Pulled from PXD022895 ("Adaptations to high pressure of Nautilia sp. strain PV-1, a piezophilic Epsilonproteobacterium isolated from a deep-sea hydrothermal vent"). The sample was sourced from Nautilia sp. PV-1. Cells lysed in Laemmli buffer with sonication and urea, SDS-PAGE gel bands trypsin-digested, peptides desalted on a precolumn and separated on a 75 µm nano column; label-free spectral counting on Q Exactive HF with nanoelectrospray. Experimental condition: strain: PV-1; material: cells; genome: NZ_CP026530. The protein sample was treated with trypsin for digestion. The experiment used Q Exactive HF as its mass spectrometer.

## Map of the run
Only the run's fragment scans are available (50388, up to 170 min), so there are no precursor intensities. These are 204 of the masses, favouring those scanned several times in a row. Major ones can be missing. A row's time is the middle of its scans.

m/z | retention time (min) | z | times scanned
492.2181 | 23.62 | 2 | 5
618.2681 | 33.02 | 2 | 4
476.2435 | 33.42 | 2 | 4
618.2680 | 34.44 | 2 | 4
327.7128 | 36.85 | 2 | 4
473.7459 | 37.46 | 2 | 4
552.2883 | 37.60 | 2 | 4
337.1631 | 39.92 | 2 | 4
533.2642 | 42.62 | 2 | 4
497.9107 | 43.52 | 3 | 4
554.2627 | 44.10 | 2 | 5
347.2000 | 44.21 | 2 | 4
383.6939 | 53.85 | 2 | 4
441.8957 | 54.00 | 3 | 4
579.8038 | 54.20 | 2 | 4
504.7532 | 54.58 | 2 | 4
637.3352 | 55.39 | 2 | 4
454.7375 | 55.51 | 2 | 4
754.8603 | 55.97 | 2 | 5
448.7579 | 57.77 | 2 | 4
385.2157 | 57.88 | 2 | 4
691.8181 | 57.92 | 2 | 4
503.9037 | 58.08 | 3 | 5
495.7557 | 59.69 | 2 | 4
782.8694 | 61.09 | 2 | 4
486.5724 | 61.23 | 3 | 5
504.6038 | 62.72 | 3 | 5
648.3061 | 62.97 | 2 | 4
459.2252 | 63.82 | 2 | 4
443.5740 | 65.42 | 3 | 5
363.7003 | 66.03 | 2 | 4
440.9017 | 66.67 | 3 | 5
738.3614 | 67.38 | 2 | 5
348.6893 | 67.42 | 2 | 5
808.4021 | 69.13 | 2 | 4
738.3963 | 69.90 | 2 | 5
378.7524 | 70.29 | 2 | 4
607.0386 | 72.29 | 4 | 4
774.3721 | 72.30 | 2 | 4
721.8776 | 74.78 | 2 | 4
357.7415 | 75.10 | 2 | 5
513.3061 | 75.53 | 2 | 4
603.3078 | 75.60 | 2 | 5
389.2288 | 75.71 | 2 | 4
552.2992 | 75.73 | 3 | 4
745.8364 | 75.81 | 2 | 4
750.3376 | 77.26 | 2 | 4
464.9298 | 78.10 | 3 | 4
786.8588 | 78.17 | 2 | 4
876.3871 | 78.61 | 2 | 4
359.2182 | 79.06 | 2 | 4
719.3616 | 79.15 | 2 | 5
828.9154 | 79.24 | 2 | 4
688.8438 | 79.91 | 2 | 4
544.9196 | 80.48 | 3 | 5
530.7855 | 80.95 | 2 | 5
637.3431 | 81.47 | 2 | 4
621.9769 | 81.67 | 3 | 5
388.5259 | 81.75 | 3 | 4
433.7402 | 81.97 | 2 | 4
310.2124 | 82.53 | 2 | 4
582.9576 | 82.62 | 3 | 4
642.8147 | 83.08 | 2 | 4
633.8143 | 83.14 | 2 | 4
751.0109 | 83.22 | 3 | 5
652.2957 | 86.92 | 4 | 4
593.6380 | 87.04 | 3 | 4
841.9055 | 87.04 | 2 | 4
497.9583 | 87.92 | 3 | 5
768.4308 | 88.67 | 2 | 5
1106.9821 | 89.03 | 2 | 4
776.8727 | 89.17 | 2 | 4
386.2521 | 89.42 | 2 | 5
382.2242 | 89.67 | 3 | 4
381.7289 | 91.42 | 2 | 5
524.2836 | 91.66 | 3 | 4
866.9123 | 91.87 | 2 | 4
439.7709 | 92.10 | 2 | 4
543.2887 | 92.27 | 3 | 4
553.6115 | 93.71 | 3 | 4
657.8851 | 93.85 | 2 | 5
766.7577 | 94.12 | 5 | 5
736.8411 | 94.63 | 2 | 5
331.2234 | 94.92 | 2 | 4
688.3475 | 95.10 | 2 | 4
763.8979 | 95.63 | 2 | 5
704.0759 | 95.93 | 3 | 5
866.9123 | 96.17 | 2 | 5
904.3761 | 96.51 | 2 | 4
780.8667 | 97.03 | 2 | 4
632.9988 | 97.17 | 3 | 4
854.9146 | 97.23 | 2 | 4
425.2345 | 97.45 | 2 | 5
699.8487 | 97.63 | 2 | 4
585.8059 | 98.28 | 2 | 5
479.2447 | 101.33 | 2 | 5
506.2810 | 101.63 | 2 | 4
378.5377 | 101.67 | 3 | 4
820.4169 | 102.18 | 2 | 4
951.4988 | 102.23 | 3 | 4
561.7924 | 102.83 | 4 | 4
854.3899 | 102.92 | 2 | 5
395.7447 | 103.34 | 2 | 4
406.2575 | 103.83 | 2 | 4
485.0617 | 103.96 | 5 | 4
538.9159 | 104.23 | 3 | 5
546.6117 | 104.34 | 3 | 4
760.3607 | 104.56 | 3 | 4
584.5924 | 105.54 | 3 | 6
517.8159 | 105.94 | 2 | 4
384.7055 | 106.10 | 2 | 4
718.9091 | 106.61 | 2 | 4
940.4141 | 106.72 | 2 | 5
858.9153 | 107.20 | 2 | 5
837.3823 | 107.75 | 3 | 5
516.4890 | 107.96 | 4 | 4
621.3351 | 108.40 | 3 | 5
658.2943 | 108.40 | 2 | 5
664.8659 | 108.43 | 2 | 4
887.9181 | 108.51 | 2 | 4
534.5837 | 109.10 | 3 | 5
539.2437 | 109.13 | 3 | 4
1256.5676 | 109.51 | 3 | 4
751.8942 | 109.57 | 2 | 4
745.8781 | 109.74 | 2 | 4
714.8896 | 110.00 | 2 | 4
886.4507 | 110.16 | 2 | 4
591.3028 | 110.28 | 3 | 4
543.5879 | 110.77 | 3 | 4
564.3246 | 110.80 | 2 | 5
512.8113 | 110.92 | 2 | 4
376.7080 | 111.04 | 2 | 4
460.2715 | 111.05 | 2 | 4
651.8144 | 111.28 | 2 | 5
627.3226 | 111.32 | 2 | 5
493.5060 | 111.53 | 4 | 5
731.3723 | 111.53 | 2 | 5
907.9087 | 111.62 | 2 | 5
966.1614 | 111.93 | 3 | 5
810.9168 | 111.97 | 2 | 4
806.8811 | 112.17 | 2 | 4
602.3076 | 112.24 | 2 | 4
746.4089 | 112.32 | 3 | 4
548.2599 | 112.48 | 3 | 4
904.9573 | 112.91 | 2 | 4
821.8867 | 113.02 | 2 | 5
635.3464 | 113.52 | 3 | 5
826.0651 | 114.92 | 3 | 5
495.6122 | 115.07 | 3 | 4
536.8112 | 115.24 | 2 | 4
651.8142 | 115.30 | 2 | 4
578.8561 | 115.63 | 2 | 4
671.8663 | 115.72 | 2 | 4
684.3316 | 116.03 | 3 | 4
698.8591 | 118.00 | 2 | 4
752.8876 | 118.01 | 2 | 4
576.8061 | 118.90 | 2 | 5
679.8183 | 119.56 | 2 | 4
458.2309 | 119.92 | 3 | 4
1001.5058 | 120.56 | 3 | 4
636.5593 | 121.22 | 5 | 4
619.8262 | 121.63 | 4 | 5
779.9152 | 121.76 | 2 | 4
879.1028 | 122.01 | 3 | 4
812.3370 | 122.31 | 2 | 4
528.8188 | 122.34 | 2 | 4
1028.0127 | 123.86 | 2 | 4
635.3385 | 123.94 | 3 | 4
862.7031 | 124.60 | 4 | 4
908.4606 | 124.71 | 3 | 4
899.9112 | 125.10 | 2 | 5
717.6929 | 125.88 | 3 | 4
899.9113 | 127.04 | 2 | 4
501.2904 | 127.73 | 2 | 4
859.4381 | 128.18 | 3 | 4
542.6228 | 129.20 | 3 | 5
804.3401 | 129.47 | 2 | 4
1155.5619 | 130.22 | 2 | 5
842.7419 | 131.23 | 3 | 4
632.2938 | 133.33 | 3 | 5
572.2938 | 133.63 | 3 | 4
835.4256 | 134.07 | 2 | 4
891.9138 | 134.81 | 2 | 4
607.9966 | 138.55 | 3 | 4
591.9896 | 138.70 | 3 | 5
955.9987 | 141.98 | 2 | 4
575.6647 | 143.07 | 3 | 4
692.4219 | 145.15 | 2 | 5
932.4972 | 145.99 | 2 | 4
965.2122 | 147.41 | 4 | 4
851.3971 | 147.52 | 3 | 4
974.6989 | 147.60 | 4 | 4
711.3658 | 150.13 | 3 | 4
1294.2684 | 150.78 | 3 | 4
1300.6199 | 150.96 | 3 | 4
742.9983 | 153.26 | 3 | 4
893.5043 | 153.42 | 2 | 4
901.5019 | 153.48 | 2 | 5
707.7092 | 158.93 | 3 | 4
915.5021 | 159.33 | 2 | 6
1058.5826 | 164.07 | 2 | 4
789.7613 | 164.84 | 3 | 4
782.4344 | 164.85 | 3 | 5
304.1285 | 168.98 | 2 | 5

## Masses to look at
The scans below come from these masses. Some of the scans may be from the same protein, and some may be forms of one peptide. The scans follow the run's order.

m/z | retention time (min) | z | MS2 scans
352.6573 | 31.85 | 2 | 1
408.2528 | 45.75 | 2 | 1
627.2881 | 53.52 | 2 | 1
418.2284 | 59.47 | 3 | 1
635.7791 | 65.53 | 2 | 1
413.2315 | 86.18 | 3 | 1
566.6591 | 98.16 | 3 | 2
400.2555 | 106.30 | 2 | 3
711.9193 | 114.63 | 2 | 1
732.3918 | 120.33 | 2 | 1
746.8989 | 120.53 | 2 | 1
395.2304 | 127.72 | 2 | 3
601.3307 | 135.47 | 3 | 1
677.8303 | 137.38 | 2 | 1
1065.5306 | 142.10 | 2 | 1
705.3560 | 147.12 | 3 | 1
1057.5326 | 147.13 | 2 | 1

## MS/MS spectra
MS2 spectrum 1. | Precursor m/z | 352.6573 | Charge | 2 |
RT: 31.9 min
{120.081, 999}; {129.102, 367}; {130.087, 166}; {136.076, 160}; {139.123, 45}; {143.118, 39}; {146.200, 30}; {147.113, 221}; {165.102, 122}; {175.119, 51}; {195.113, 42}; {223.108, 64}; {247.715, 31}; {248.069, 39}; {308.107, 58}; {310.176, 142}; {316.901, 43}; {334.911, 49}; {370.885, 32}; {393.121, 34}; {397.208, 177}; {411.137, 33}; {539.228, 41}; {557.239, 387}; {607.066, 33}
Assignments: no assignments
Candidate sequences: no reliable match

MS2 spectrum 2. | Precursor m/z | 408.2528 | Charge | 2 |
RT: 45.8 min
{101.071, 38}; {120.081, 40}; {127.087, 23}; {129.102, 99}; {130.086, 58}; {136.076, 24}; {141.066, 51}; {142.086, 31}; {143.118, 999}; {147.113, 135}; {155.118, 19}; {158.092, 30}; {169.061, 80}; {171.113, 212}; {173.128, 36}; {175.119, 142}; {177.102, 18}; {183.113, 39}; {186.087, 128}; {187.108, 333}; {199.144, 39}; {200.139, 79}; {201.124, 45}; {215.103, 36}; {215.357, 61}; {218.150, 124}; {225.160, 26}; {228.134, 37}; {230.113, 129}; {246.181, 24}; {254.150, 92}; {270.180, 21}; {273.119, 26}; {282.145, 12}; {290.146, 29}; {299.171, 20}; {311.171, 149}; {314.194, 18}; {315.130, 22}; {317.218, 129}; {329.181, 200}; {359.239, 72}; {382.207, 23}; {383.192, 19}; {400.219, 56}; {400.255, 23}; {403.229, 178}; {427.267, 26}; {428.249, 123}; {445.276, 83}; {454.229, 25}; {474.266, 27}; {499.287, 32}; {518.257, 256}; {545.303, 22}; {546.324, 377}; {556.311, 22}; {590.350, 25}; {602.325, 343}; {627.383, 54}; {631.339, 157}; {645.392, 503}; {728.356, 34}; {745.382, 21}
Assignments: 101.071: immonium Q, 129.102: y1-H2O, 130.086: y1-NH3, 143.118: a2, 147.113: y1, 171.113: b2, 200.139: y2-H2O, 201.124: y2-NH3, 218.150: y2, 228.134: int. QV, 230.113: int. TQ, 270.180: b3, 299.171: int. QVA, 311.171: int. VTQ-H2O, 314.194: y6-H2O²⁺, 317.218: y3, 329.181: int. VTQ, 400.219: int. TQVA, 427.267: y4-H2O, 428.249: y4-NH3, 445.276: y4, 499.287: b5, 546.324: y5, 627.383: y6-H2O, 645.392: y6
Candidate sequences: {"GIVTQVAK": "98%"}
Probably mixed in: DVGADALR, charge 2, m/z 408.71; its peaks: 175.119: y1, 215.103: b2, 359.239: y3, 474.266: y4, 545.303: y5, 602.325: y6

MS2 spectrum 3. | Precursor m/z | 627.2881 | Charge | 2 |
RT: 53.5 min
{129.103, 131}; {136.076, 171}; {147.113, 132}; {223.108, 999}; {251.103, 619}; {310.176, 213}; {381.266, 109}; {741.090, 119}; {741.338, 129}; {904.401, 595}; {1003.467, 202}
Assignments: 129.103: y1-H2O, 136.076: immonium Y, 147.113: y1, 223.108: a2, 251.103: b2, 741.338: y6, 904.401: y7, 1003.467: y8
Candidate sequences: {"SYVYENYSTK": "90%"}

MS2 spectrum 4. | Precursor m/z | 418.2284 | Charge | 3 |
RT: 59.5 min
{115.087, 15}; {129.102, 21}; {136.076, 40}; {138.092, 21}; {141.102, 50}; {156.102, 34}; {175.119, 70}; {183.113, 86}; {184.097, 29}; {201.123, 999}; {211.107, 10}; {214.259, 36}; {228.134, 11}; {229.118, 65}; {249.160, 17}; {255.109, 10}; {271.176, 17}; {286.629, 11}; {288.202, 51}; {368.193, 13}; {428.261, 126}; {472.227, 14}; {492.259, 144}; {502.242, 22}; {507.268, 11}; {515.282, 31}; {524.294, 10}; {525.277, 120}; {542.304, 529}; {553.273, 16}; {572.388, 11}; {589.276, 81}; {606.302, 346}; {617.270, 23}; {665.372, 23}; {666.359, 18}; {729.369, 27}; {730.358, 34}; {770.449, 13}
Assignments: 115.087: a2, 136.076: immonium Y, 175.119: y1, 572.388: y5, 770.449: y7-CH4SO
Candidate sequences: {"AAYIM[Oxidation]DGVLKR": "60%", "anything else": "40%"}

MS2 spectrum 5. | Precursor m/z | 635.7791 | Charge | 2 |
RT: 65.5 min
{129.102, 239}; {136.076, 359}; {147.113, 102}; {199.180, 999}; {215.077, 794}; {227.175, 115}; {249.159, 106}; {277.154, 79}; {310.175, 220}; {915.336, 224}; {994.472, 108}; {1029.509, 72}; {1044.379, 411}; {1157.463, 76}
Assignments: 129.102: y1-H2O, 136.076: immonium Y, 147.113: y1, 199.180: a2, 227.175: b2, 310.175: y2, 915.336: y7, 1044.379: y8, 1157.463: y9
Candidate sequences: {"LLEDDEDMYK": "98%"}

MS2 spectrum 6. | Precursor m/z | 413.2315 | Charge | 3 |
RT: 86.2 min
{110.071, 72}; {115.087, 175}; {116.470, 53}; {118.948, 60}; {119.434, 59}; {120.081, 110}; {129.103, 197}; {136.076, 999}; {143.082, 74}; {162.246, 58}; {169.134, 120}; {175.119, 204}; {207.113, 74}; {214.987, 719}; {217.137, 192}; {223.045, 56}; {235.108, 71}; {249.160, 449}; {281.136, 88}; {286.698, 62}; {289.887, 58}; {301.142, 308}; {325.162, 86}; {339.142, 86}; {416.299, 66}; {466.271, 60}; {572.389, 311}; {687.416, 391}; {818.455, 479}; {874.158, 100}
Assignments: 115.087: a2, 136.076: immonium Y, 143.082: b2, 175.119: y1, 207.113: int. AY-CO, 235.108: int. AY, 286.698: y5²⁺, 416.299: y3, 466.271: y8²⁺, 572.389: y5, 687.416: y6, 818.455: y7
Candidate sequences: {"AAYIMDGVLKR at M+1": "99%"}

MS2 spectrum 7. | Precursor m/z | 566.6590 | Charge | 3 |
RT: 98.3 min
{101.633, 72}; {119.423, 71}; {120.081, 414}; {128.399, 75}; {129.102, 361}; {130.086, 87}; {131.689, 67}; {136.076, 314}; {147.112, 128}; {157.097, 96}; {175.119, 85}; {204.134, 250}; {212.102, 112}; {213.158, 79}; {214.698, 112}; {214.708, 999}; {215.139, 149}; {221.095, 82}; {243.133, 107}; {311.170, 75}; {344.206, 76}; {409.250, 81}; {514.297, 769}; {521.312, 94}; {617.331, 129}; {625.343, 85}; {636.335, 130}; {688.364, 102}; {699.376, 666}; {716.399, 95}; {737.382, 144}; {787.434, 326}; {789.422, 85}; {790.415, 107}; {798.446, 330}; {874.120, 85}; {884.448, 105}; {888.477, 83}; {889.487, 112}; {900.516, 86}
Assignments: 129.102: y1-H2O, 130.086: y1-NH3, 147.112: y1, 204.134: y2, 311.170: int. PNV, 514.297: y5, 617.331: b5, 699.376: y7, 716.399: b6, 787.434: b7, 798.446: y8, 900.516: b8
Candidate sequences: {"M[Oxidation]KEIVVALVGQPNVGK": "99%"}

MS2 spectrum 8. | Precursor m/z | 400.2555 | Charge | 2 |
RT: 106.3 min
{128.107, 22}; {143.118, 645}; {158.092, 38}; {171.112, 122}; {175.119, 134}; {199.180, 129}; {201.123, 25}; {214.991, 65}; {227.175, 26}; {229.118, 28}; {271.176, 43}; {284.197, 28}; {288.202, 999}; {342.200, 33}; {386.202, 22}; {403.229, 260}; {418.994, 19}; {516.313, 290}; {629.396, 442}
Assignments: 143.118: a2, 158.092: y1-NH3, 171.112: b2, 175.119: y1, 199.180: int. II-CO, 201.123: int. ID-CO, 227.175: int. II, 229.118: int. ID, 271.176: y2-NH3, 284.197: b3, 288.202: y2, 342.200: int. IID, 386.202: y3-NH3, 403.229: y3, 516.313: y4, 629.396: y5
Candidate sequences: {"GIIIDLR": "70%", "anything else": "30%"}

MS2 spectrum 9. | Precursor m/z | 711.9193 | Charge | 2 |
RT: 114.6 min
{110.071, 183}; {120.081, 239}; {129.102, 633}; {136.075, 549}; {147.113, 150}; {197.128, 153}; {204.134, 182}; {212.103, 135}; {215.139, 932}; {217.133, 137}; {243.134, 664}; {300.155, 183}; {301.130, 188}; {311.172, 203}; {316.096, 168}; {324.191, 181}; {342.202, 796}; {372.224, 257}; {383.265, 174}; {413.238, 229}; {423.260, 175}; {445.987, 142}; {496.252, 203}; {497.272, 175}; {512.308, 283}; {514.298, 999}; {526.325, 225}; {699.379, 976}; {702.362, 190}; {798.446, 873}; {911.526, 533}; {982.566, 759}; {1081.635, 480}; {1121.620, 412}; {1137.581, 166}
Relative to scan 7, this peptide measures about 275.13 Da lighter. Shared peaks include that scan's y1, y2, y5, y7 and y8. Moved by the same mass: that scan's b5 to 342.202 (b3 here), b7 to 512.308 (b5 here).
Assignments: 129.102: y1-H2O, 147.113: y1, 204.134: y2, 212.103: int. PN, 215.139: a2, 243.134: b2, 311.172: int. PNV, 324.191: b3-H2O, 342.202: b3, 383.265: int. IVVA, 423.260: b4-H2O, 497.272: y5-NH3, 512.308: b5, 514.298: y5, 699.379: y7, 798.446: y8, 911.526: y9, 982.566: y10, 1081.635: y11
Candidate sequences: {"EIVVALVGQPNVGK": "99%"}

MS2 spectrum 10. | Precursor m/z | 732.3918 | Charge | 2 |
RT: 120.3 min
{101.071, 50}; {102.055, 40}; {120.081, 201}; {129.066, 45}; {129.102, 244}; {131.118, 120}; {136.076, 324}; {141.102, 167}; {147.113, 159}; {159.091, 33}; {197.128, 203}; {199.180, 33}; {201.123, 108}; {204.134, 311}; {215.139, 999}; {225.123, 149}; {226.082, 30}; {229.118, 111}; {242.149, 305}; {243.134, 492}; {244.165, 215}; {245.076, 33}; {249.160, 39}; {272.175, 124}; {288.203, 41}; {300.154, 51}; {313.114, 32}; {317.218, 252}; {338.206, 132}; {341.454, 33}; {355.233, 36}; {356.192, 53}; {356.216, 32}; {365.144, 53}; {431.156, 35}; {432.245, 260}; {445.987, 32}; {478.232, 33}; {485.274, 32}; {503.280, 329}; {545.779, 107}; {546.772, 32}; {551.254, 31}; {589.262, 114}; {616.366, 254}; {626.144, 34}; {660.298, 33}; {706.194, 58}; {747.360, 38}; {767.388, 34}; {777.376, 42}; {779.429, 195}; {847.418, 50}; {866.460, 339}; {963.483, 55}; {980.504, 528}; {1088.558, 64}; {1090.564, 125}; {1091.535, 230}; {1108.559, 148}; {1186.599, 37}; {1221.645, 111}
Assignments: 101.071: immonium Q, 102.055: a1, 129.102: y1-H2O, 136.076: immonium Y, 147.113: y1, 201.123: int. DI-CO, 204.134: y2, 215.139: a2, 225.123: b2-H2O, 229.118: int. DI, 242.149: int. LQ, 243.134: b2, 300.154: int. LAD, 317.218: y3, 338.206: b3-H2O, 355.233: int. ILQ, 356.192: int. LQN, 356.216: b3, 365.144: int. NSY, 432.245: y4, 478.232: int. NSYL, 485.274: y5-H2O, 503.280: y5, 545.779: y10-H2O²⁺, 616.366: y6, 779.429: y7, 866.460: y8, 963.483: y9-NH3, 980.504: y9, 1091.535: y10-NH3, 1108.559: y10, 1221.645: y11
Candidate sequences: {"EILQNSYLADIGK": "99%"}

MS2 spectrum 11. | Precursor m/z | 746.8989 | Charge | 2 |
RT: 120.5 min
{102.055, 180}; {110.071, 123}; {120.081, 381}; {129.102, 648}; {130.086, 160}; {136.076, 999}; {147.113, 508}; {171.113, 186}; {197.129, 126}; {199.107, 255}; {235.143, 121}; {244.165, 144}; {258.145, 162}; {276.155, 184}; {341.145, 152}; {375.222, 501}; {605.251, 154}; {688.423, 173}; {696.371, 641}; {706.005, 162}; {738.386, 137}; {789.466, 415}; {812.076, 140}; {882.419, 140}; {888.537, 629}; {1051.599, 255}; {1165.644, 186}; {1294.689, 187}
Assignments: 102.055: immonium E, 129.102: y1-H2O, 130.086: y1-NH3, 136.076: immonium Y, 147.113: y1, 171.113: a2, 199.107: b2, 258.145: y2-H2O, 276.155: y2, 341.145: int. PEN, 375.222: y3, 605.251: b5, 688.423: y6, 696.371: y12²⁺, 738.386: precursor-NH3²⁺, 789.466: y7, 888.537: y8, 1051.599: y9, 1165.644: y10, 1294.689: y11
Candidate sequences: {"TPENYVTSIIVEK": "99%"}

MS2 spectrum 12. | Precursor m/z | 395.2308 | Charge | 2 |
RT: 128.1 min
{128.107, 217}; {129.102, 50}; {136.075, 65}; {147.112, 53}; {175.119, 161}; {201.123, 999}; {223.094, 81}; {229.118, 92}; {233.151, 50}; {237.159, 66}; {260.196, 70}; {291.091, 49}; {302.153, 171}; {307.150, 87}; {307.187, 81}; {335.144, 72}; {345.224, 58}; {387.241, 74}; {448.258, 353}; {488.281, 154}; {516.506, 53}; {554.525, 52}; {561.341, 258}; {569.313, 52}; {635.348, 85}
Assignments: 129.102: y1-H2O, 147.112: y1, 201.123: a2, 229.118: b2, 260.196: y2, 302.153: int. LGM, 448.258: y4, 561.341: y5
Candidate sequences: {"DLLGMLK": "70%", "anything else": "30%"}

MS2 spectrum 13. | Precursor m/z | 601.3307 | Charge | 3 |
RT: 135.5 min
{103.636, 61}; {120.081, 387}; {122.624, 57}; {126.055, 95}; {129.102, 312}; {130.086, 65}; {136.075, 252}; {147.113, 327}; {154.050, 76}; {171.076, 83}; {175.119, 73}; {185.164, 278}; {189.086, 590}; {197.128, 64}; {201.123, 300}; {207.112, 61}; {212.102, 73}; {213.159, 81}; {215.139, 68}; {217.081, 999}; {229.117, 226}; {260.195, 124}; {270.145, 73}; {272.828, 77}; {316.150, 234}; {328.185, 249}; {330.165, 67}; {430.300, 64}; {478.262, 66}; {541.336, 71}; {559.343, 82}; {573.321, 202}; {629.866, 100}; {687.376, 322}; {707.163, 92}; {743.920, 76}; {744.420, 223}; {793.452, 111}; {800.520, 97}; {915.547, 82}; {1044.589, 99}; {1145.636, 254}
Assignments: 129.102: y1-H2O, 130.086: y1-NH3, 147.113: y1, 185.164: int. VI-CO, 189.086: a2, 197.128: int. IT-H2O, 201.123: int. EV-CO, 213.159: int. VI, 215.139: int. IT, 217.081: b2, 229.117: int. EV, 260.195: y2, 316.150: b3, 328.185: int. VID, 330.165: int. DIT, 430.300: y4, 541.336: y5-H2O, 559.343: y5, 573.321: y10²⁺, 629.866: y11²⁺, 687.376: y12²⁺, 743.920: y13²⁺, 793.452: y14²⁺, 800.520: y7, 1044.589: y9, 1145.636: y10
Candidate sequences: {"SEVIDITN[Deamidated]EIKEAVIK": "95%"}

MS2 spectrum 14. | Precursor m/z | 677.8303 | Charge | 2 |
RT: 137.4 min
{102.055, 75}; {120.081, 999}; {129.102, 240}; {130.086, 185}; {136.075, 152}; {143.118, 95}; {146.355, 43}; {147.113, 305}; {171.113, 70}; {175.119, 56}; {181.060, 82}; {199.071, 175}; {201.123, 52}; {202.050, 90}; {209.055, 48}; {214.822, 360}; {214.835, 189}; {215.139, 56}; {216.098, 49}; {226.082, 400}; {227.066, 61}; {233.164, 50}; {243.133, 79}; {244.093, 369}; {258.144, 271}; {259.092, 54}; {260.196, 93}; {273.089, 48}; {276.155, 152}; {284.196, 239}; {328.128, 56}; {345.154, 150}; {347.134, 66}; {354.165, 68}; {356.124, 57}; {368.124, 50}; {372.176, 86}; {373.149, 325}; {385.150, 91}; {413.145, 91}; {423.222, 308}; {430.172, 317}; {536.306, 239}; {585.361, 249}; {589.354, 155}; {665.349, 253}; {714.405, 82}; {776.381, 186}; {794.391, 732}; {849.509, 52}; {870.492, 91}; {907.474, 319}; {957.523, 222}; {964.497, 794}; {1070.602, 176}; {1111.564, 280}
Assignments: 102.055: a1, 120.081: immonium F, 129.102: y1-H2O, 130.086: y1-NH3, 147.113: y1, 215.139: int. LE-CO, 216.098: a2, 226.082: b2-H2O, 227.066: b2-NH3, 243.133: int. LE, 244.093: b2, 258.144: y2-H2O, 259.092: int. EE, 276.155: y2, 354.165: int. LEE-H2O, 372.176: int. LEE, 373.149: b3-H2O, 423.222: y3, 430.172: b4-H2O, 536.306: y4, 665.349: y5, 776.381: y6-H2O, 794.391: y6, 907.474: y7, 964.497: y8, 1111.564: y9
Candidate sequences: {"ENFGLEELFEK": "99%"}
Probably mixed in: IGILSGVEPDLLK, charge 2, m/z 677.40; its peaks: 171.113: b2, 260.196: y2, 284.196: b3, 585.361: y5, 714.405: y6, 870.492: y8, 957.523: y9, 1070.602: y10

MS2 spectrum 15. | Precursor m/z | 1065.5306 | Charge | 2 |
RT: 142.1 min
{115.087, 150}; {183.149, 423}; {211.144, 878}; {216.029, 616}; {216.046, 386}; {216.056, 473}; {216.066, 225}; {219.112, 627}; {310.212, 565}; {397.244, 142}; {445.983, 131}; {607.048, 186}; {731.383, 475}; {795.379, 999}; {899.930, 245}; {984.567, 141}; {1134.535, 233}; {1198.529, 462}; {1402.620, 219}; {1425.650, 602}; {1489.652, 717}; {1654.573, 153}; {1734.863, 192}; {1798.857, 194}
Assignments: 219.112: b2, 310.212: int. PLV, 397.244: int. PLVS, 731.383: y7-CH4SO, 795.379: y7, 899.930: y17²⁺, 1134.535: y11-CH4SO, 1198.529: y11, 1402.620: y13, 1425.650: y14-CH4SO, 1489.652: y14, 1734.863: y17-CH4SO, 1798.857: y17
Candidate sequences: {"AFIPLVSGFGC[Carbamidomethyl]SVPAYM[Oxidation]AAR": "90%"}

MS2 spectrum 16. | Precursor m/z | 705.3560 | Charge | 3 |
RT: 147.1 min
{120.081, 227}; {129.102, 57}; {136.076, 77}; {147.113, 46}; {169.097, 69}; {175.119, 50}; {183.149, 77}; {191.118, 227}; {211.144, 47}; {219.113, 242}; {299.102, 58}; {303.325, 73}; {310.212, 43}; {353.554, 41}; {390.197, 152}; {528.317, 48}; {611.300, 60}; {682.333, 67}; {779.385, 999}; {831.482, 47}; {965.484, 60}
Assignments: 120.081: immonium F, 136.076: immonium Y, 169.097: int. PA, 175.119: y1, 183.149: int. IP-CO, 191.118: a2, 211.144: int. IP, 219.113: b2, 310.212: int. PLV, 390.197: y7²⁺, 611.300: y5, 682.333: y6, 779.385: y7, 965.484: y9
Candidate sequences: {"AFIPLVSGFGC[Carbamidomethyl]SVPAYMAAR": "90%"}

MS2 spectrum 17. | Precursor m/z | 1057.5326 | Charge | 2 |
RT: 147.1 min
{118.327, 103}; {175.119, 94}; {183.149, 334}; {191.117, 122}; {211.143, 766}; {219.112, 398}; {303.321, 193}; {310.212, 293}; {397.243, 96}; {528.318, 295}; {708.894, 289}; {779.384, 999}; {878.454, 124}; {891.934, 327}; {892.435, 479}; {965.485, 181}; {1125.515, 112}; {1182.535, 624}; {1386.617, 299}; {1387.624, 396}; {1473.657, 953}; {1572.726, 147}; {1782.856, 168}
Same neutral mass as scan 16, in a different charge state and at about the same time. The peaks in common include scan 16's b2, y1, y7 and y9.
Assignments: 175.119: y1, 183.149: int. IP-CO, 191.117: a2, 211.143: int. IP, 219.112: b2, 310.212: int. PLV, 397.243: int. PLVS, 779.384: y7, 878.454: y8, 891.934: y17²⁺, 892.435: y17²⁺ iso1, 965.485: y9, 1125.515: y10, 1182.535: y11, 1386.617: y13, 1387.624: y13 iso1, 1473.657: y14, 1572.726: y15, 1782.856: y17
Candidate sequences: {"AFIPLVSGFGC[Carbamidomethyl]SVPAYMAAR": "99%"}

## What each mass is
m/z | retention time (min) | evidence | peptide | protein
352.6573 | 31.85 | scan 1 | unknown | -
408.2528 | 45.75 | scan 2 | GIVTQVAK | feoB
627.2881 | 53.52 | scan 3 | SYVYENYSTK | MutS-related protein (B9L925)
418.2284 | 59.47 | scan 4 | AAYIM[Oxidation]DGVLKR (uncertain) | feoB, if the peptide is right
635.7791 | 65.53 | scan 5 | LLEDDEDMYK | feoB
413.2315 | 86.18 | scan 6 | AAYIMDGVLKR at M+1 | feoB
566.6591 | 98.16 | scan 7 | M[Oxidation]KEIVVALVGQPNVGK | feoB
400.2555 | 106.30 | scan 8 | GIIIDLR (uncertain) | -
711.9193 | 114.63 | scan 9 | EIVVALVGQPNVGK | feoB
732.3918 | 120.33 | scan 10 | EILQNSYLADIGK | feoB
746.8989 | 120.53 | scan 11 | TPENYVTSIIVEK | MutS-related protein (B9L925)
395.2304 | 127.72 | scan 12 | DLLGMLK (uncertain) | YjbQ family protein (B9L6I7), if the peptide is right
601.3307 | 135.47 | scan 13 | SEVIDITN[Deamidated]EIKEAVIK | YjbQ family protein (B9L6I7)
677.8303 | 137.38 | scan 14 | ENFGLEELFEK | feoB
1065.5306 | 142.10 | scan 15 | AFIPLVSGFGC[Carbamidomethyl]SVPAYM[Oxidation]AAR | feoB
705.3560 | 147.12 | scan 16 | AFIPLVSGFGC[Carbamidomethyl]SVPAYMAAR | feoB
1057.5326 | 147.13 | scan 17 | AFIPLVSGFGC[Carbamidomethyl]SVPAYMAAR | feoB

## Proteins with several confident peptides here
- Scans 2, 5, 6, 7, 9, 10, 14, 15, 16 and 17: 8 peptides of Ferrous iron transport protein B (feoB, B9L867, Nautilia profundicola). These scans cover residues 1-16, 148-158, 202-211, 256-263, 371-381, 388-407 and 558-570 of its 686 residues. Scan 4 may belong here too.
- Scans 3 and 11: 2 peptides of MutS-related protein (NAMH_0730, B9L925, Nautilia profundicola). These scans cover residues 134-146 and 164-173 of its 917 residues.